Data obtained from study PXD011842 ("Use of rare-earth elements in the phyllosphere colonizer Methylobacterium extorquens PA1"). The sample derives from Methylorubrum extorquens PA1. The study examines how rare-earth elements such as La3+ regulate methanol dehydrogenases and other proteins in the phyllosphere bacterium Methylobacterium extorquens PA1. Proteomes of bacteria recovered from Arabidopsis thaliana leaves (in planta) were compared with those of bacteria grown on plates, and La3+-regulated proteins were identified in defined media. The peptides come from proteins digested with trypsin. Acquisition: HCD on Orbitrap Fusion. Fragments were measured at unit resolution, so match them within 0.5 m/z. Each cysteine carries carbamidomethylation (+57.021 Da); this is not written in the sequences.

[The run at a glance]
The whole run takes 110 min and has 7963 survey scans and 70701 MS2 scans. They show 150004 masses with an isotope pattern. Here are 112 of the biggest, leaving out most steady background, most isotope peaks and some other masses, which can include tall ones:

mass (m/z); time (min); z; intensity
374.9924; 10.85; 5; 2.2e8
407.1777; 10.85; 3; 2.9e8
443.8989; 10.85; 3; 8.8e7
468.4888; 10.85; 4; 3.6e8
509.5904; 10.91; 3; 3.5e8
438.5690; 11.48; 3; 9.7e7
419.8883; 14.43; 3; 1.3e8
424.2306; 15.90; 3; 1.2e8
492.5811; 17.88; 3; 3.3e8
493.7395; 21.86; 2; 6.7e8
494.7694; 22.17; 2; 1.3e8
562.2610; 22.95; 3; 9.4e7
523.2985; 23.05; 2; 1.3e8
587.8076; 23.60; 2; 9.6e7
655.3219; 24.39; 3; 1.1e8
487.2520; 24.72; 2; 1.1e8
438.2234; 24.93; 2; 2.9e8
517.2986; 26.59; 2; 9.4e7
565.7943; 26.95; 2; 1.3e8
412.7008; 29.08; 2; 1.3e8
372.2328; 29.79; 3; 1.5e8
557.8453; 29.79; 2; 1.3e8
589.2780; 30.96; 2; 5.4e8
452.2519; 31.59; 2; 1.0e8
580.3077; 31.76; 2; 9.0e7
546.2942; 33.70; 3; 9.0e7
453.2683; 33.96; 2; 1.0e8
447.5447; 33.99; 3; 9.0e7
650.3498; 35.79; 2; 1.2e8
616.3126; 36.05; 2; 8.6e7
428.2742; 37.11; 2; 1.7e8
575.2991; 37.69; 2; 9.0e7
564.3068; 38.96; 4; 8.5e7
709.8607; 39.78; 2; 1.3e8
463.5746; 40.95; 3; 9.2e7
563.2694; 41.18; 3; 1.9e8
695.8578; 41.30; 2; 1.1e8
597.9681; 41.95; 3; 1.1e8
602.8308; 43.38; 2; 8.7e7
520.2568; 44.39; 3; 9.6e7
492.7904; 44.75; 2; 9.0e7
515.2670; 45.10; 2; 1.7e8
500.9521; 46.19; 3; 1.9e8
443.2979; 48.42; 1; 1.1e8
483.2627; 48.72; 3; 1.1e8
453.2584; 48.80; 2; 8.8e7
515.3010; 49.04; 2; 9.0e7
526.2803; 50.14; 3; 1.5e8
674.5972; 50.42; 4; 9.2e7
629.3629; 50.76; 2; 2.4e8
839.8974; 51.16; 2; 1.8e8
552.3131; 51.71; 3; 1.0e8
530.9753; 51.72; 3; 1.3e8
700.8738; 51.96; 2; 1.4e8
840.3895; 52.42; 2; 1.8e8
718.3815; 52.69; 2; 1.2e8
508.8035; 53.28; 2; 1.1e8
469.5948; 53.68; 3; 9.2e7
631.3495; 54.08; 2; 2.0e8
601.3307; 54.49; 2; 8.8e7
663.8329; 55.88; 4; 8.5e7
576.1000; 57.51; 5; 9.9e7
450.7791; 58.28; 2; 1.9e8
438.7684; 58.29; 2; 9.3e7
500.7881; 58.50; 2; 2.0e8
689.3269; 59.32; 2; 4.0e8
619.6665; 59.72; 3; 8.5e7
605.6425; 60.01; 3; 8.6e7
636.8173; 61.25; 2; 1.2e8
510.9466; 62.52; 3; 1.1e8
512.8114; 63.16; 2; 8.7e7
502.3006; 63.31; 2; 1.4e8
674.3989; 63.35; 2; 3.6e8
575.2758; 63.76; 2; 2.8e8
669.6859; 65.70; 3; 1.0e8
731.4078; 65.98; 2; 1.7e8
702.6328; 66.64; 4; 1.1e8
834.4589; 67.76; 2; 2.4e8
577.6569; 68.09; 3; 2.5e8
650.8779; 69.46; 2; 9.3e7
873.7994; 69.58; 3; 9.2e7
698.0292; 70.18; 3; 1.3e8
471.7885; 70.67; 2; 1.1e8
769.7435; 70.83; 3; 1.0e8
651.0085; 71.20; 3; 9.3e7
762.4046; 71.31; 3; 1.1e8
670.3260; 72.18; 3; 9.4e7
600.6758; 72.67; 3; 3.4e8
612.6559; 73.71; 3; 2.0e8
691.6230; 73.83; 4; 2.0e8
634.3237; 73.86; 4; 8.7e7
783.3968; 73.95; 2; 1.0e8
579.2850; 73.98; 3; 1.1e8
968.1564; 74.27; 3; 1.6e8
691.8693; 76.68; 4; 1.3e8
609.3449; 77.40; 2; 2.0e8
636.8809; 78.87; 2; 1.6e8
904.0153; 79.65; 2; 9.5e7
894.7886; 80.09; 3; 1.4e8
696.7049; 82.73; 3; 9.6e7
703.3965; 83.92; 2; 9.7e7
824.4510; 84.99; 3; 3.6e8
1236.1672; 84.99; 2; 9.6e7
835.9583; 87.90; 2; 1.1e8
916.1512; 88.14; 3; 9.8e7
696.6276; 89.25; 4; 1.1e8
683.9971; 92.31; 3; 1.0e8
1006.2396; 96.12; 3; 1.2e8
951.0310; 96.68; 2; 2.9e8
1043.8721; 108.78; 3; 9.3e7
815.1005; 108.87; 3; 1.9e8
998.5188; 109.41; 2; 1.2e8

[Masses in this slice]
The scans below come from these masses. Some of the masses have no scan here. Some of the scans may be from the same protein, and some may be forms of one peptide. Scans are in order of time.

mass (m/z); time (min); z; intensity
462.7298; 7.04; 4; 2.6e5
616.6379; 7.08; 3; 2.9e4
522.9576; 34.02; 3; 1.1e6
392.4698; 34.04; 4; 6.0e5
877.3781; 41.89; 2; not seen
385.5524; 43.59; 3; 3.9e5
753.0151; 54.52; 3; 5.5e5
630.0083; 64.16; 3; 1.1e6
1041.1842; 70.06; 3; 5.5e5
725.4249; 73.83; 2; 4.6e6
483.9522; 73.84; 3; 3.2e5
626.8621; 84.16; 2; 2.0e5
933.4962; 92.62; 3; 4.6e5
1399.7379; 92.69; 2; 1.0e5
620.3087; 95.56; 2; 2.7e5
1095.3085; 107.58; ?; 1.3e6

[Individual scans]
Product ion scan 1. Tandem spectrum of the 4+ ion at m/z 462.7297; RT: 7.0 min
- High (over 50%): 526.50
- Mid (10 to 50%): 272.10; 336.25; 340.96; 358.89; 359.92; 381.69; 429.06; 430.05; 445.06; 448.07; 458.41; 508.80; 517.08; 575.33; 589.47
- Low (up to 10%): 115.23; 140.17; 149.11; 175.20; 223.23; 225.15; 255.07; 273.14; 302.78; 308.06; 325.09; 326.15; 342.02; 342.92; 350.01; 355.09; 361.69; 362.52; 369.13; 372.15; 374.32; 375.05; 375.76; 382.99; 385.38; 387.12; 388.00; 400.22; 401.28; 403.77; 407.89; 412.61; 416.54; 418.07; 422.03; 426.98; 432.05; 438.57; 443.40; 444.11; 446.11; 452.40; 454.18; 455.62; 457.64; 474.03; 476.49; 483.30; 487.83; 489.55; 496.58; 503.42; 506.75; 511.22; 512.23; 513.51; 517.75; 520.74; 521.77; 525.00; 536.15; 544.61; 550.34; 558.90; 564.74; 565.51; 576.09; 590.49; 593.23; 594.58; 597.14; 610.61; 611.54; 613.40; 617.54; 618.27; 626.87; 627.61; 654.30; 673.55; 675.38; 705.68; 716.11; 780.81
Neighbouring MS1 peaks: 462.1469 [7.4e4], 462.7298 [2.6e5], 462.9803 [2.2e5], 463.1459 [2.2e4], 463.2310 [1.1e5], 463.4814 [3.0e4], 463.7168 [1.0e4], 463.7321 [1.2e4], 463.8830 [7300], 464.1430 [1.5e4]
Sequences that fit: {"(-17.03)-QGRPGGGRGQGGEGRGEPR": "99%"}
Source protein: DEAD-box ATP-dependent RNA helicase RhpA (rhlE, A0A1P8QU18, Methylorubrum extorquens)
Interpreted peaks: 526.50: b17 3+ | 272.10: y2 | 429.06: y8 2+ | 508.80: y16 3+ | 336.25: y6 2+ | 589.47: b13 2+ | 575.33: b7-H2O | 325.09: b3 | 175.20: y1 | 536.15: b6 | 593.23: b7

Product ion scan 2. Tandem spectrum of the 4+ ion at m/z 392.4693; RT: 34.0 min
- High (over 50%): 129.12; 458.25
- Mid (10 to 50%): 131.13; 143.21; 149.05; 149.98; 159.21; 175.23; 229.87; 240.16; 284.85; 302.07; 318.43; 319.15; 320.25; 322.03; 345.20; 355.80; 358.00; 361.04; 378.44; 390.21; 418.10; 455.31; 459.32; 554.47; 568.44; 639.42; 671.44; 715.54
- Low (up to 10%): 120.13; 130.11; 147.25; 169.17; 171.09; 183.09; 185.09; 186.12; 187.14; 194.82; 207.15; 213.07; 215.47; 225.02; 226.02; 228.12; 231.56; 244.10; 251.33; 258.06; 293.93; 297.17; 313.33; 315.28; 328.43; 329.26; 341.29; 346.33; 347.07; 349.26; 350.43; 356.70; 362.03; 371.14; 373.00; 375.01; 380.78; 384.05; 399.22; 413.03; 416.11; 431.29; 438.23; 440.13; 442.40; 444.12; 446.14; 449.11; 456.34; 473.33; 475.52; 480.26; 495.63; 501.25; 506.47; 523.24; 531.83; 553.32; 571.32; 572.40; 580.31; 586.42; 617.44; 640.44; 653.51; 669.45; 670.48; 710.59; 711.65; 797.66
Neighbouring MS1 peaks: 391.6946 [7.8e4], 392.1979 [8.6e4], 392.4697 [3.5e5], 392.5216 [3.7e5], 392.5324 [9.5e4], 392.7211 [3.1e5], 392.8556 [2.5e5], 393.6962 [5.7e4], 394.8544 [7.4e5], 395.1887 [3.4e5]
Sequences that fit: {"GLDKASVVSAAIHGNK": "99%"}
Source protein: DEAD-box ATP-dependent RNA helicase RhpA (rhlE, A0A1P8QU18, Methylorubrum extorquens)
Interpreted peaks: 129.12: y1-H2O | 143.21: a2 | 455.31: y4 | 320.25: y6 2+ | 318.43: y3 | 639.42: y6 | 284.85: y5 2+ | 355.80: y7 2+ or y11-H2O 3+ | 671.44: b7 | 568.44: y5 | 399.22: y8 2+ | 710.59: y7 | 456.34: y4 isotope | 147.25: y1 | 171.09: b2 | 640.44: y6 isotope

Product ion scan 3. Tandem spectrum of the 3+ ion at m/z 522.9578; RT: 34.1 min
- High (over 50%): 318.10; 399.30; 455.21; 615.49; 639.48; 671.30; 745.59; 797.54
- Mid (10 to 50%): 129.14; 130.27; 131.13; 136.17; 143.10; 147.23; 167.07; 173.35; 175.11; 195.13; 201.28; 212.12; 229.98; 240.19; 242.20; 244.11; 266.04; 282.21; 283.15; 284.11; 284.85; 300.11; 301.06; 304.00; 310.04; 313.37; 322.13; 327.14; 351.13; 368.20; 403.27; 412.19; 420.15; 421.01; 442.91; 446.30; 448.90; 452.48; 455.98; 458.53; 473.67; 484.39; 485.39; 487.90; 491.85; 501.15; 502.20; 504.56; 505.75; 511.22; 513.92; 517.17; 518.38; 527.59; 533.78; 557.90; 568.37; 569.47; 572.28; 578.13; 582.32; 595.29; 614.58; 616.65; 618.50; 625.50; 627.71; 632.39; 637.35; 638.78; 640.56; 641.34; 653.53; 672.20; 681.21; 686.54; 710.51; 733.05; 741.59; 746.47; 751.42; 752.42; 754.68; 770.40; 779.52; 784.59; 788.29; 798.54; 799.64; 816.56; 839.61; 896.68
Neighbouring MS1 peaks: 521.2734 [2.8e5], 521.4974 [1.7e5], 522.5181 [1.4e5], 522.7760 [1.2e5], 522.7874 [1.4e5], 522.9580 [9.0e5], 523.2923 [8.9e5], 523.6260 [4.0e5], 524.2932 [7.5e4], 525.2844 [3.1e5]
The same neutral mass as scan 2, in a different charge state and at about the same time. Recurring here: that scan's b7, y1, y3, y4, y5, y6, y7 and y8 2+.
Sequences that fit: {"GLDKASVVSAAIHGNK": "99%"}
Source protein: DEAD-box ATP-dependent RNA helicase RhpA (rhlE, A0A1P8QU18, Methylorubrum extorquens)
Interpreted peaks: 671.30: b7 | 797.54: y8 | 639.48: y6 | 318.10: y3 | 455.21: y4 | 399.30: y8 2+ | 798.54: y8 isotope | 568.37: y5 | 129.14: y1-H2O | 143.10: a2 | 896.68: y9 | 710.51: y7 | 448.90: y9 2+ | 572.28: b6 | 672.20: b7 isotope | 640.56: y6 isotope | 147.23: y1 | 770.40: b8 | 625.50: b13 2+ | 569.47: y5 isotope

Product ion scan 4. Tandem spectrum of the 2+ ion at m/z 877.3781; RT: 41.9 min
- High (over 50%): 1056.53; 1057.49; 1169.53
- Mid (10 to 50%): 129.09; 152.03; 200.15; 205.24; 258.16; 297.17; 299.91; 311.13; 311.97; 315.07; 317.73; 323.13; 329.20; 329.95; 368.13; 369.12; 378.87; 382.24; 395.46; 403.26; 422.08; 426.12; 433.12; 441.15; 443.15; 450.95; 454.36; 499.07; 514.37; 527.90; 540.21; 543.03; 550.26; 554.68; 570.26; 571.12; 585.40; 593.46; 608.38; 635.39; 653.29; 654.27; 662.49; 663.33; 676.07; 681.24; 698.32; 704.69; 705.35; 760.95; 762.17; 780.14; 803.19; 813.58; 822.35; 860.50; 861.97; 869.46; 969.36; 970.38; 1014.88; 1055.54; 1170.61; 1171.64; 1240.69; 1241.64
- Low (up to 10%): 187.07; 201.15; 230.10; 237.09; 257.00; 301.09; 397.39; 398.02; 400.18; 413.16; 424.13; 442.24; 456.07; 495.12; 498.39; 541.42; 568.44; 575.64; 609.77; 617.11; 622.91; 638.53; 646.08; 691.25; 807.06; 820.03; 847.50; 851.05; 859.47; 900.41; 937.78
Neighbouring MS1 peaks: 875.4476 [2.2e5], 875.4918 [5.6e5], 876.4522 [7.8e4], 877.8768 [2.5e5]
Sequences that fit: {"AGAEGQAISFCNDEER": "99%"}
Source protein: DEAD-box ATP-dependent RNA helicase RhpA (rhlE, A0A1P8QU18, Methylorubrum extorquens)
Interpreted peaks: 1056.53: y8 | 1057.49: y8 isotope | 1169.53: y9 | 1240.69: y10 | 1170.61: y9 isotope | 585.40: b7 | 662.49: y5 | 969.36: y7 | 822.35: y6 | 433.12: y3 | 311.13: b4-H2O | 329.20: b4 | 129.09: b2 | 368.13: b5-H2O | 514.37: b6 | 813.58: y14 2+ | 698.32: b8 | 200.15: b3

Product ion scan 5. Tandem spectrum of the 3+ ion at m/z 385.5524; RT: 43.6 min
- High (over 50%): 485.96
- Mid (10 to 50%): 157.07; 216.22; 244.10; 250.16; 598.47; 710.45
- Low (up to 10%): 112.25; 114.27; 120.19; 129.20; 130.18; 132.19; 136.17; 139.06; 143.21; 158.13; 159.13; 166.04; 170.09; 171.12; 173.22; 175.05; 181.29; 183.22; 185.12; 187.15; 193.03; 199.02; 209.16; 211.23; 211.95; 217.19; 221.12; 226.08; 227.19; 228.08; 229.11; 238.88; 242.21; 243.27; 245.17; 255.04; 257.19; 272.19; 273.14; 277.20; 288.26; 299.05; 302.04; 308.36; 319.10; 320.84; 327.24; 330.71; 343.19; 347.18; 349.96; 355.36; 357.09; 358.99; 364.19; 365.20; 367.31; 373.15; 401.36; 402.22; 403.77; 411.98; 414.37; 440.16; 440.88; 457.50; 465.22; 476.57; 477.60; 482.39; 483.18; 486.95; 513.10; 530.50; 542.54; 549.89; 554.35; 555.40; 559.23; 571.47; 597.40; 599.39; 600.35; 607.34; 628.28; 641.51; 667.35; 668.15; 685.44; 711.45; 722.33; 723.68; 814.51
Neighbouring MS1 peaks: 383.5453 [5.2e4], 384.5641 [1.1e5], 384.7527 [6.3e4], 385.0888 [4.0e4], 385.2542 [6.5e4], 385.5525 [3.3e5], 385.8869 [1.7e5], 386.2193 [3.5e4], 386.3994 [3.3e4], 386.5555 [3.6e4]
Sequences that fit: {"AIGWLDRAPR": "95%"}
Source protein: DEAD-box ATP-dependent RNA helicase RhpA (rhlE, A0A1P8QU18, Methylorubrum extorquens)
Interpreted peaks: 485.96: y8 2+ | 157.07: a2 or y1-H2O | 250.16: y4 2+ | 710.45: y6-NH3 | 542.54: y9 2+ | 185.12: b2 | 711.45: y6-NH3 isotope | 175.05: y1 | 343.19: y3 | 272.19: y2 | 364.19: y6 2+ | 242.21: b3

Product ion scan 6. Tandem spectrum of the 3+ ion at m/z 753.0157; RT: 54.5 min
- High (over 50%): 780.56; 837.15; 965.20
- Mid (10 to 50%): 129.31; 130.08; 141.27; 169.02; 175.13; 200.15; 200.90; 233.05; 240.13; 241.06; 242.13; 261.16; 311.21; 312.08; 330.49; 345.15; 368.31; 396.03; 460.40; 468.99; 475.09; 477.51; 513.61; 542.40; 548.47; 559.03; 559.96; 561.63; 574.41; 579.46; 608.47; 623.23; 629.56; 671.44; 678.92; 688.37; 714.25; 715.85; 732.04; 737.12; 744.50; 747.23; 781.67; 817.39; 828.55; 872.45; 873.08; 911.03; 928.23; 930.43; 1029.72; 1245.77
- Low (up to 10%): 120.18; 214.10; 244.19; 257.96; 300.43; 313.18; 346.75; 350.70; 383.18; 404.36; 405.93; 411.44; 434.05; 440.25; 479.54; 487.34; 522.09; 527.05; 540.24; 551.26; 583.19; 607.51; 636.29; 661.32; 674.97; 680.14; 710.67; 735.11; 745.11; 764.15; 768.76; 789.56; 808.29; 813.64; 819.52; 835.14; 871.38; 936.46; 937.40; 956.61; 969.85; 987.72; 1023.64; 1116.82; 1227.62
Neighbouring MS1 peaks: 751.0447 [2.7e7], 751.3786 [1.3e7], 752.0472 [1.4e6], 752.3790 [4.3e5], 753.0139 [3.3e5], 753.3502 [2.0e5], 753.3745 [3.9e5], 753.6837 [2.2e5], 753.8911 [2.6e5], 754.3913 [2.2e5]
Sequences that fit: {"AGAEGQAISFCNDEERAYLR": "99%"}
Source protein: DEAD-box ATP-dependent RNA helicase RhpA (rhlE, A0A1P8QU18, Methylorubrum extorquens)
Interpreted peaks: 780.56: y12 2+ | 965.20: y16 2+ | 837.15: y13 2+ | 872.45: y14 2+ | 737.12: y11 2+ | 747.23: parent-H2O 3+ | 175.13: y1 | 1029.72: y17 2+ | 200.15: b3 | 311.21: b4-H2O | 468.99: y7 2+ | 120.18: F immonium | 404.36: y6 2+ | 661.32: b13 2+ or y5-NH3

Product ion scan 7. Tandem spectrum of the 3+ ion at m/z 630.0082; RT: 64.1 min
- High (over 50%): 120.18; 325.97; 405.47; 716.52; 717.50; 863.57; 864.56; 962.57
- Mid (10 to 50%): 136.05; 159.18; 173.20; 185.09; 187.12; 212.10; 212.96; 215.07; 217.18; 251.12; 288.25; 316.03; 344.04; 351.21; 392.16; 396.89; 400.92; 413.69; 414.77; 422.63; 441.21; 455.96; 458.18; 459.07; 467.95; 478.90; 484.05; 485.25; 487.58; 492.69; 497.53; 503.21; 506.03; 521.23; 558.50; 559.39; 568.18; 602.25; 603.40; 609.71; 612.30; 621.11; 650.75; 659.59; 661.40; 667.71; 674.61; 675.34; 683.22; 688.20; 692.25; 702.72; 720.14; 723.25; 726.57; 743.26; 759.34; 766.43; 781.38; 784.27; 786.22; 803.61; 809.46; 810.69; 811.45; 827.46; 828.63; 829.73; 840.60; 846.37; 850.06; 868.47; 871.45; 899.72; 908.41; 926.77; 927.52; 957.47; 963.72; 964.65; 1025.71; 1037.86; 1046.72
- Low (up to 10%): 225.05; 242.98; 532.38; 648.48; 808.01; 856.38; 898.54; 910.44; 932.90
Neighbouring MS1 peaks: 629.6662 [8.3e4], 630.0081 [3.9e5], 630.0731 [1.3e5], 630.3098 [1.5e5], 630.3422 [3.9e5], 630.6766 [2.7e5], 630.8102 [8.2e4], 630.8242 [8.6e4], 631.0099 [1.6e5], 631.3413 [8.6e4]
Sequences that fit: {"HLPYTNTVVFGGVNITR": "99%"}
Source protein: DEAD-box ATP-dependent RNA helicase RhpA (rhlE, A0A1P8QU18, Methylorubrum extorquens)
Interpreted peaks: 716.52: y7 | 863.57: y8 | 717.50: y7 isotope | 962.57: y9 | 120.18: F immonium | 809.46: b7-H2O | 827.46: b7 | 963.72: y9 isotope | 1025.71: b9 | 659.59: y6 | 612.30: b5 | 828.63: b7 isotope

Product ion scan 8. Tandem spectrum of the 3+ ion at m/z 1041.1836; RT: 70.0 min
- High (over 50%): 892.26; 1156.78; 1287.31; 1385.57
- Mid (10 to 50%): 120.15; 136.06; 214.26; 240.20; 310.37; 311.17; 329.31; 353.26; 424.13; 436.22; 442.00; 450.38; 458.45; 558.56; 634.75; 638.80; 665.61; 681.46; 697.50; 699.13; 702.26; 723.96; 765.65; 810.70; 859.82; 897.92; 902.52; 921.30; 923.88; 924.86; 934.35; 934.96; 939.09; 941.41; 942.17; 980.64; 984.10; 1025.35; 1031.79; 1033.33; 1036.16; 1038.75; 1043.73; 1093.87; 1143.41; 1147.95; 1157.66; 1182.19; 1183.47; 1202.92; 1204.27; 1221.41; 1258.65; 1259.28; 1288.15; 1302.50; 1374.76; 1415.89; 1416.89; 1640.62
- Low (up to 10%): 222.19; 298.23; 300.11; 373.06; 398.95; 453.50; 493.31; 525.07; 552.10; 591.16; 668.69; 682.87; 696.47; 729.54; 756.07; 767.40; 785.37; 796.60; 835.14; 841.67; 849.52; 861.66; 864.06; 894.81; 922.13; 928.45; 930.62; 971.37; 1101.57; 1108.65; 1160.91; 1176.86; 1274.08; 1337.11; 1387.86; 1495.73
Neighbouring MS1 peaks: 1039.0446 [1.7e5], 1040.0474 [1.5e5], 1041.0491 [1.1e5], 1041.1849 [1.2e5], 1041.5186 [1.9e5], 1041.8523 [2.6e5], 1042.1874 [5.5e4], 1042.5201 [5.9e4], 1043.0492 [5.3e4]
Sequences that fit: {"(-17.03)-QKIPVGGFPEGFVPPTRQEAQDNAAEEAR": "90%"}
Source protein: DEAD-box ATP-dependent RNA helicase RhpA (rhlE, A0A1P8QU18, Methylorubrum extorquens)
Interpreted peaks: 1156.78: y21 2+ | 892.26: y16 2+ | 1287.31: y24 2+ | 1385.57: y26 2+ | 923.88: y26 3+ | 810.70: b8 | 450.38: b4 | 353.26: b3 | 941.41: y17 2+ | 1258.65: y23 2+ | 1043.73: y19 2+ | 120.15: F immonium | 240.20: b2 | 222.19: b2-H2O | 1337.11: y25 2+ | 1274.08: b24 2+ | 767.40: b15 2+ | 696.47: y19 3+

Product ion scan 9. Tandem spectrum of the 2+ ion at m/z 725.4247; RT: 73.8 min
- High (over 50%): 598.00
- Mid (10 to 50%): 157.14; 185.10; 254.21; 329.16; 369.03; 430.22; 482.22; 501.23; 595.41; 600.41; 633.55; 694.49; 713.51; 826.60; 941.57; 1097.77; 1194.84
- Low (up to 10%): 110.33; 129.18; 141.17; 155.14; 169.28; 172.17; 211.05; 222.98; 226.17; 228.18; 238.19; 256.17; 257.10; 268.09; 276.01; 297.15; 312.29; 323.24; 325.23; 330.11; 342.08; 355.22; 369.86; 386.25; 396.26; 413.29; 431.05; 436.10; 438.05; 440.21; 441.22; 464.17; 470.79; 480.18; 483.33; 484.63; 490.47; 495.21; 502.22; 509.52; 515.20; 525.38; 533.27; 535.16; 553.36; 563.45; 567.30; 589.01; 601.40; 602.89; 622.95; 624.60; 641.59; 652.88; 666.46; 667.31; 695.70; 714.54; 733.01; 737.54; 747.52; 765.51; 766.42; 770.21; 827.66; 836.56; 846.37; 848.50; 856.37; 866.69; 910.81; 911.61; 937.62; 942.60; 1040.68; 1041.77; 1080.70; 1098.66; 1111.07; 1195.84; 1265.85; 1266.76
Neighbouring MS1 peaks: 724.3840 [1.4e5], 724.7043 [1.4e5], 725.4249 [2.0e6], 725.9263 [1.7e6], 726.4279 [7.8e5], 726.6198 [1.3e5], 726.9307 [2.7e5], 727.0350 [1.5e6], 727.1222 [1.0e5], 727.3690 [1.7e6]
Sequences that fit: {"AIAPGVDILVATPGR": "99%"}
Source protein: DEAD-box ATP-dependent RNA helicase RhpA (rhlE, A0A1P8QU18, Methylorubrum extorquens)
Interpreted peaks: 598.00: y12 2+ | 600.41: y6 | 713.51: y7 | 501.23: y5 | 941.57: y9 | 185.10: b2 | 329.16: y3 | 633.55: y13 2+ | 157.14: a2 or y1-H2O | 430.22: y4 | 1194.84: y12 | 826.60: y8 | 1097.77: y11 | 714.54: y7 isotope | 589.01: y12-H2O 2+ | 601.40: y6 isotope | 942.60: y9 isotope | 256.17: b3 | 1040.68: y10 | 325.23: a4 | 737.54: b8 | 827.66: y8 isotope | 1195.84: y12 isotope | 1098.66: y11 isotope | 312.29: y3-NH3 | 413.29: y4-NH3 | 1265.85: y13 | 509.52: b6 | 1080.70: y11-NH3 | 1041.77: y10 isotope | 431.05: y4 isotope | 1266.76: y13 isotope | 502.22: y5 isotope

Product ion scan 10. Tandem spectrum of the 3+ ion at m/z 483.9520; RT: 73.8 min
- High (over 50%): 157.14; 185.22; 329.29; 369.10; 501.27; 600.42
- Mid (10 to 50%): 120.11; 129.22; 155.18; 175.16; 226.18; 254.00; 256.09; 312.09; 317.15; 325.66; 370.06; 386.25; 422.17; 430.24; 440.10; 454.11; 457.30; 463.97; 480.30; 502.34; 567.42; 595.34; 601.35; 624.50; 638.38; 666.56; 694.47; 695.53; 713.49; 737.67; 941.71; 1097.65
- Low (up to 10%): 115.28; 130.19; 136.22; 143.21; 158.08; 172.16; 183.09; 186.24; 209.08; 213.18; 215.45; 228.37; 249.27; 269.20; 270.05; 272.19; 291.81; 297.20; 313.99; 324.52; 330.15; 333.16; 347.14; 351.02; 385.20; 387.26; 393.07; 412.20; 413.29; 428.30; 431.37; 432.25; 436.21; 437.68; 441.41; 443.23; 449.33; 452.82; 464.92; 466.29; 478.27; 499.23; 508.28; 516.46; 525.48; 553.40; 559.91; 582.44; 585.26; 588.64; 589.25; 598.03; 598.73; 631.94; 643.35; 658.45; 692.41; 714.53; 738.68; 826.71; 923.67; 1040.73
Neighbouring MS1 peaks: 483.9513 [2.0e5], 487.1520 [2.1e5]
Same neutral mass as scan 9, in a different charge state and at about the same time. The peaks in common include that scan's y4, y5, y6, y7, y9, y10, y11 and y12 2+.
Sequences that fit: {"AIAPGVDILVATPGR": "99%"}
Source protein: DEAD-box ATP-dependent RNA helicase RhpA (rhlE, A0A1P8QU18, Methylorubrum extorquens)
Interpreted peaks: 600.42: y6 | 501.27: y5 | 369.10: b8 2+ | 157.14: a2 or y1-H2O | 185.22: b2 | 329.29: y3 | 430.24: y4 | 713.49: y7 | 502.34: y5 isotope | 175.16: y1 | 601.35: y6 isotope | 256.09: b3 | 1097.65: y11 | 624.50: b7 or y13-H2O 2+ | 941.71: y9 | 638.38: b14 2+ | 582.44: y6-H2O | 598.03: y12 2+ | 714.53: y7 isotope | 431.37: y4 isotope | 1040.73: y10

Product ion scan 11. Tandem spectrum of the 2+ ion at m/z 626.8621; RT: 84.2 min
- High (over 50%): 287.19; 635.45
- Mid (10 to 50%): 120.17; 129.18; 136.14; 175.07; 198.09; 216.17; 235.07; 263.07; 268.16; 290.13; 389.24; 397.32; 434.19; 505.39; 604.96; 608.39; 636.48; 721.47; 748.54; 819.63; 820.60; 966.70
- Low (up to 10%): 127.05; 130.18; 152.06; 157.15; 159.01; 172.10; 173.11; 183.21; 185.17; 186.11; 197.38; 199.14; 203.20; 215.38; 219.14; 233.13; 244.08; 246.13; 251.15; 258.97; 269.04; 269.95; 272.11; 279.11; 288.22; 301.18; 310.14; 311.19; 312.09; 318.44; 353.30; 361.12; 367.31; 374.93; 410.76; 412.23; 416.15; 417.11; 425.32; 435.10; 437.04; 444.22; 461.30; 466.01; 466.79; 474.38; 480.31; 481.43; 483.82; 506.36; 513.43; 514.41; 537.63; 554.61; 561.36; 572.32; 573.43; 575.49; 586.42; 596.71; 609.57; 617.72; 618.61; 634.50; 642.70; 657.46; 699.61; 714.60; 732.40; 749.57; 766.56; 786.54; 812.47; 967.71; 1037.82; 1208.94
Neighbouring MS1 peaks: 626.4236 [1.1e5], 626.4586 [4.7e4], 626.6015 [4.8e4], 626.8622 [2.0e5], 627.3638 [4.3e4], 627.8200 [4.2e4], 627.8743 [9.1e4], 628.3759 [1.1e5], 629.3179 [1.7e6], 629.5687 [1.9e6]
Sequences that fit: {"(+43.01)-TAAFALPILHR": "90%"}
Source protein: DEAD-box ATP-dependent RNA helicase RhpA (rhlE, A0A1P8QU18, Methylorubrum extorquens)
Interpreted peaks: 635.45: y5 | 287.19: b3 | 434.19: b4 | 198.09: b2-H2O | 819.63: y7 | 966.70: y8 | 505.39: b5 | 175.07: y1 | 636.48: y5 isotope | 748.54: y6 | 120.17: F immonium | 216.17: b2 | 820.60: y7 isotope | 312.09: y2 | 506.36: b5 isotope | 749.57: y6 isotope | 435.10: b4 isotope | 1037.82: y9 | 967.71: y8 isotope | 416.15: b4-H2O | 157.15: y1-H2O | 425.32: y3

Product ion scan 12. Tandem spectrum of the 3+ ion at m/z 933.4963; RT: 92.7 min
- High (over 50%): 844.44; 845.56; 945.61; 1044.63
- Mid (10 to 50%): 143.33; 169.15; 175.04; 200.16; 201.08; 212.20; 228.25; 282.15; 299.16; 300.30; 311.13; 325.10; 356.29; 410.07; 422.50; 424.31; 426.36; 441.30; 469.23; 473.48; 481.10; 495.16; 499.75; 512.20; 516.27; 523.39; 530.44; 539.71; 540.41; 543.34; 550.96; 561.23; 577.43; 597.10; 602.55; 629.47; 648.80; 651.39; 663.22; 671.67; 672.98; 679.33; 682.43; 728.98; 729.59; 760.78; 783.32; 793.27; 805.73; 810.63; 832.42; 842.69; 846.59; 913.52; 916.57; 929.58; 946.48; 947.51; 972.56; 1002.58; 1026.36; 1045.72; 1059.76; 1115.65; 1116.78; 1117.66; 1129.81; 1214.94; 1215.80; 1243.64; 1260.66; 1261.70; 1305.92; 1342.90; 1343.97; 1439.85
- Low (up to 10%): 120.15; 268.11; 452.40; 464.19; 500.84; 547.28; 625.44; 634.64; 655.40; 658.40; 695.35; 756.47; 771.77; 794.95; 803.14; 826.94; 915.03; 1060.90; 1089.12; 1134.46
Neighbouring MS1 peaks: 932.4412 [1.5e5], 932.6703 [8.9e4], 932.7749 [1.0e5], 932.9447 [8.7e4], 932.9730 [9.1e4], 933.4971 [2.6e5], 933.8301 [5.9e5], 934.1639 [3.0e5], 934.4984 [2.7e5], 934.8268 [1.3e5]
Sequences that fit: {"NIAGLADQYLSNPVQVAVTPVATTAER": "99%"}
Source protein: DEAD-box ATP-dependent RNA helicase RhpA (rhlE, A0A1P8QU18, Methylorubrum extorquens)
Interpreted peaks: 844.44: y8 | 845.56: y8 isotope | 945.61: y9 | 1044.63: y10 | 1045.72: y10 isotope | 228.25: b2 | 1342.90: y26 2+ or y13 | 728.98: b14 2+ | 842.69: b16 2+ | 1115.65: y11 | 325.10: y6 2+ | 200.16: a2 | 299.16: b3 | 175.04: y1 | 1260.66: b12 | 577.43: y5 | 469.23: b5 | 679.33: b13 2+ | 356.29: b4 | 1261.70: b12 isotope | 1243.64: b12-NH3 | 473.48: y9 2+ | 1059.76: b10 | 540.41: b6 | 793.27: b15 2+ | 282.15: b3-NH3 | 783.32: b8 | 1060.90: b10 isotope | 655.40: b7 | 826.94: y16 2+

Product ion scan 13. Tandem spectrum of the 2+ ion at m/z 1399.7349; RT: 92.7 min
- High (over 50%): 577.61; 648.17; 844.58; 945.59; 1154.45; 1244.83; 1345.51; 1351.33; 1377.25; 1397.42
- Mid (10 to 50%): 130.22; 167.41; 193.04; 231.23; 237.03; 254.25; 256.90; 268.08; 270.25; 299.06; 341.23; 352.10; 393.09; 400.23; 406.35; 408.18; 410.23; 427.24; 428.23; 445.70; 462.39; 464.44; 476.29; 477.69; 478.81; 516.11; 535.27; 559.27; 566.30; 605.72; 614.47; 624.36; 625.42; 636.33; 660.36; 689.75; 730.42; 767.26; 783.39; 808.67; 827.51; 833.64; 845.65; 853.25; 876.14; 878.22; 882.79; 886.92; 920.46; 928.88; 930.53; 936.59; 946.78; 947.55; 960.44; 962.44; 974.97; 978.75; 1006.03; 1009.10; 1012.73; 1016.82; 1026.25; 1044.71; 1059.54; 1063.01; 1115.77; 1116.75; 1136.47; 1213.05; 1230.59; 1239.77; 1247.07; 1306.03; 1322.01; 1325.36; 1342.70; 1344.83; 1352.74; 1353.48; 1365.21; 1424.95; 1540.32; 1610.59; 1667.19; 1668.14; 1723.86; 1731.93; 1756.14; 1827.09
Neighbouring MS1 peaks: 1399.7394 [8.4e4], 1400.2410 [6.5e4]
The same neutral mass as scan 12, in a different charge state and at about the same time. The peaks in common include scan 12's b3, b8, b10, y5, y8, y9, y10 and y11.
Sequences that fit: {"NIAGLADQYLSNPVQVAVTPVATTAER": "90%"}
Source protein: DEAD-box ATP-dependent RNA helicase RhpA (rhlE, A0A1P8QU18, Methylorubrum extorquens)
Interpreted peaks: 844.58: y8 | 945.59: y9 | 577.61: y5 | 648.17: y6 | 1044.71: y10 | 299.06: b3 | 1115.77: y11 | 1342.70: y13 | 946.78: y9 isotope | 476.29: y4 | 845.65: y8 isotope | 1059.54: b10 | 783.39: b8 | 730.42: y7-NH3 | 1424.95: y14-NH3

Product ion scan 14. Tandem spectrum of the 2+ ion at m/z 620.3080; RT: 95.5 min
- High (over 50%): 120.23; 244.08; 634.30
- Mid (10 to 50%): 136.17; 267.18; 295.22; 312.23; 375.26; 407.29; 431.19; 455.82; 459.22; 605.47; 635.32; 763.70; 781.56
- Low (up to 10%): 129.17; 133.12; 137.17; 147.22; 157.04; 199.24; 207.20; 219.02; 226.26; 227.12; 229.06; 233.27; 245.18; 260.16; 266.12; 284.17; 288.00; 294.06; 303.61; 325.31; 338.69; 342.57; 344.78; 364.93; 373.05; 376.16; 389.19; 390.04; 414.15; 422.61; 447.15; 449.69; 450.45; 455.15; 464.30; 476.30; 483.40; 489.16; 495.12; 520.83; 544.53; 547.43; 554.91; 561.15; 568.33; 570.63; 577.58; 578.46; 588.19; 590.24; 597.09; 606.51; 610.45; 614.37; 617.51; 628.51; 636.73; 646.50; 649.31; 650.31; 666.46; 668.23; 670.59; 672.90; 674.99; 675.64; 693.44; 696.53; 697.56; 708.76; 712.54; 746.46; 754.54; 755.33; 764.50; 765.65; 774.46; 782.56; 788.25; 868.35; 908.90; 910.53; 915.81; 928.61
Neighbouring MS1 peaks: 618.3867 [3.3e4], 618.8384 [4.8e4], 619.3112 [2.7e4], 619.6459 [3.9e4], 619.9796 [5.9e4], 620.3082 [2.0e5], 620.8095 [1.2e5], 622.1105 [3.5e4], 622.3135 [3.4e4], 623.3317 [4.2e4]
Sequences that fit: {"(-17.03)-QSLFFSATMPK": "99%"}
Source protein: DEAD-box ATP-dependent RNA helicase RhpA (rhlE, A0A1P8QU18, Methylorubrum extorquens)
Interpreted peaks: 120.23: F immonium | 634.30: y6 | 244.08: y2 | 781.56: y7 | 459.22: b4 | 431.19: a4 | 375.26: y3 | 312.23: b3 | 635.32: y6 isotope | 455.82: y8-H2O 2+ | 295.22: b3-NH3 | 746.46: b7-H2O | 928.61: y8 | 147.22: y1 | 226.26: y2-H2O | 910.53: y8-H2O | 547.43: y5 | 476.30: y4 | 284.17: a3 | 129.17: y1-H2O | 693.44: b6 | 376.16: y3 isotope | 782.56: y7 isotope | 199.24: b2

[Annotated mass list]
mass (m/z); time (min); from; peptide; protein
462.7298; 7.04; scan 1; (-17.03)-QGRPGGGRGQGGEGRGEPR; rhlE
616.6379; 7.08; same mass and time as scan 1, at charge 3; (-17.03)-QGRPGGGRGQGGEGRGEPR; rhlE
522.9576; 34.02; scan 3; GLDKASVVSAAIHGNK; rhlE
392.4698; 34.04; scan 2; GLDKASVVSAAIHGNK; rhlE
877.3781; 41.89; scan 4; AGAEGQAISFCNDEER; rhlE
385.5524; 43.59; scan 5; AIGWLDRAPR; rhlE
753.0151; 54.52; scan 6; AGAEGQAISFCNDEERAYLR; rhlE
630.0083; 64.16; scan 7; HLPYTNTVVFGGVNITR; rhlE
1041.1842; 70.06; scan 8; (-17.03)-QKIPVGGFPEGFVPPTRQEAQDNAAEEAR; rhlE
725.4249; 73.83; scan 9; AIAPGVDILVATPGR; rhlE
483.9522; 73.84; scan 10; AIAPGVDILVATPGR; rhlE
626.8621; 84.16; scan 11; (+43.01)-TAAFALPILHR; rhlE
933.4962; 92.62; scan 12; NIAGLADQYLSNPVQVAVTPVATTAER; rhlE
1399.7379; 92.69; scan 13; NIAGLADQYLSNPVQVAVTPVATTAER; rhlE
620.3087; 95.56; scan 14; (-17.03)-QSLFFSATMPK; rhlE
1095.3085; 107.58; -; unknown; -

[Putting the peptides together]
- Scans 1, 2, 3, 4, 5, 6, 7, 8, 9, 10, 11, 12, 13 and 14: 11 peptides of DEAD-box ATP-dependent RNA helicase RhpA (rhlE, A0A1P8QU18, Methylorubrum extorquens). These scans cover residues 53-63, 101-117, 121-135, 182-219, 264-279, 339-358, 366-394, 408-426 and 500-509 of its 510 residues.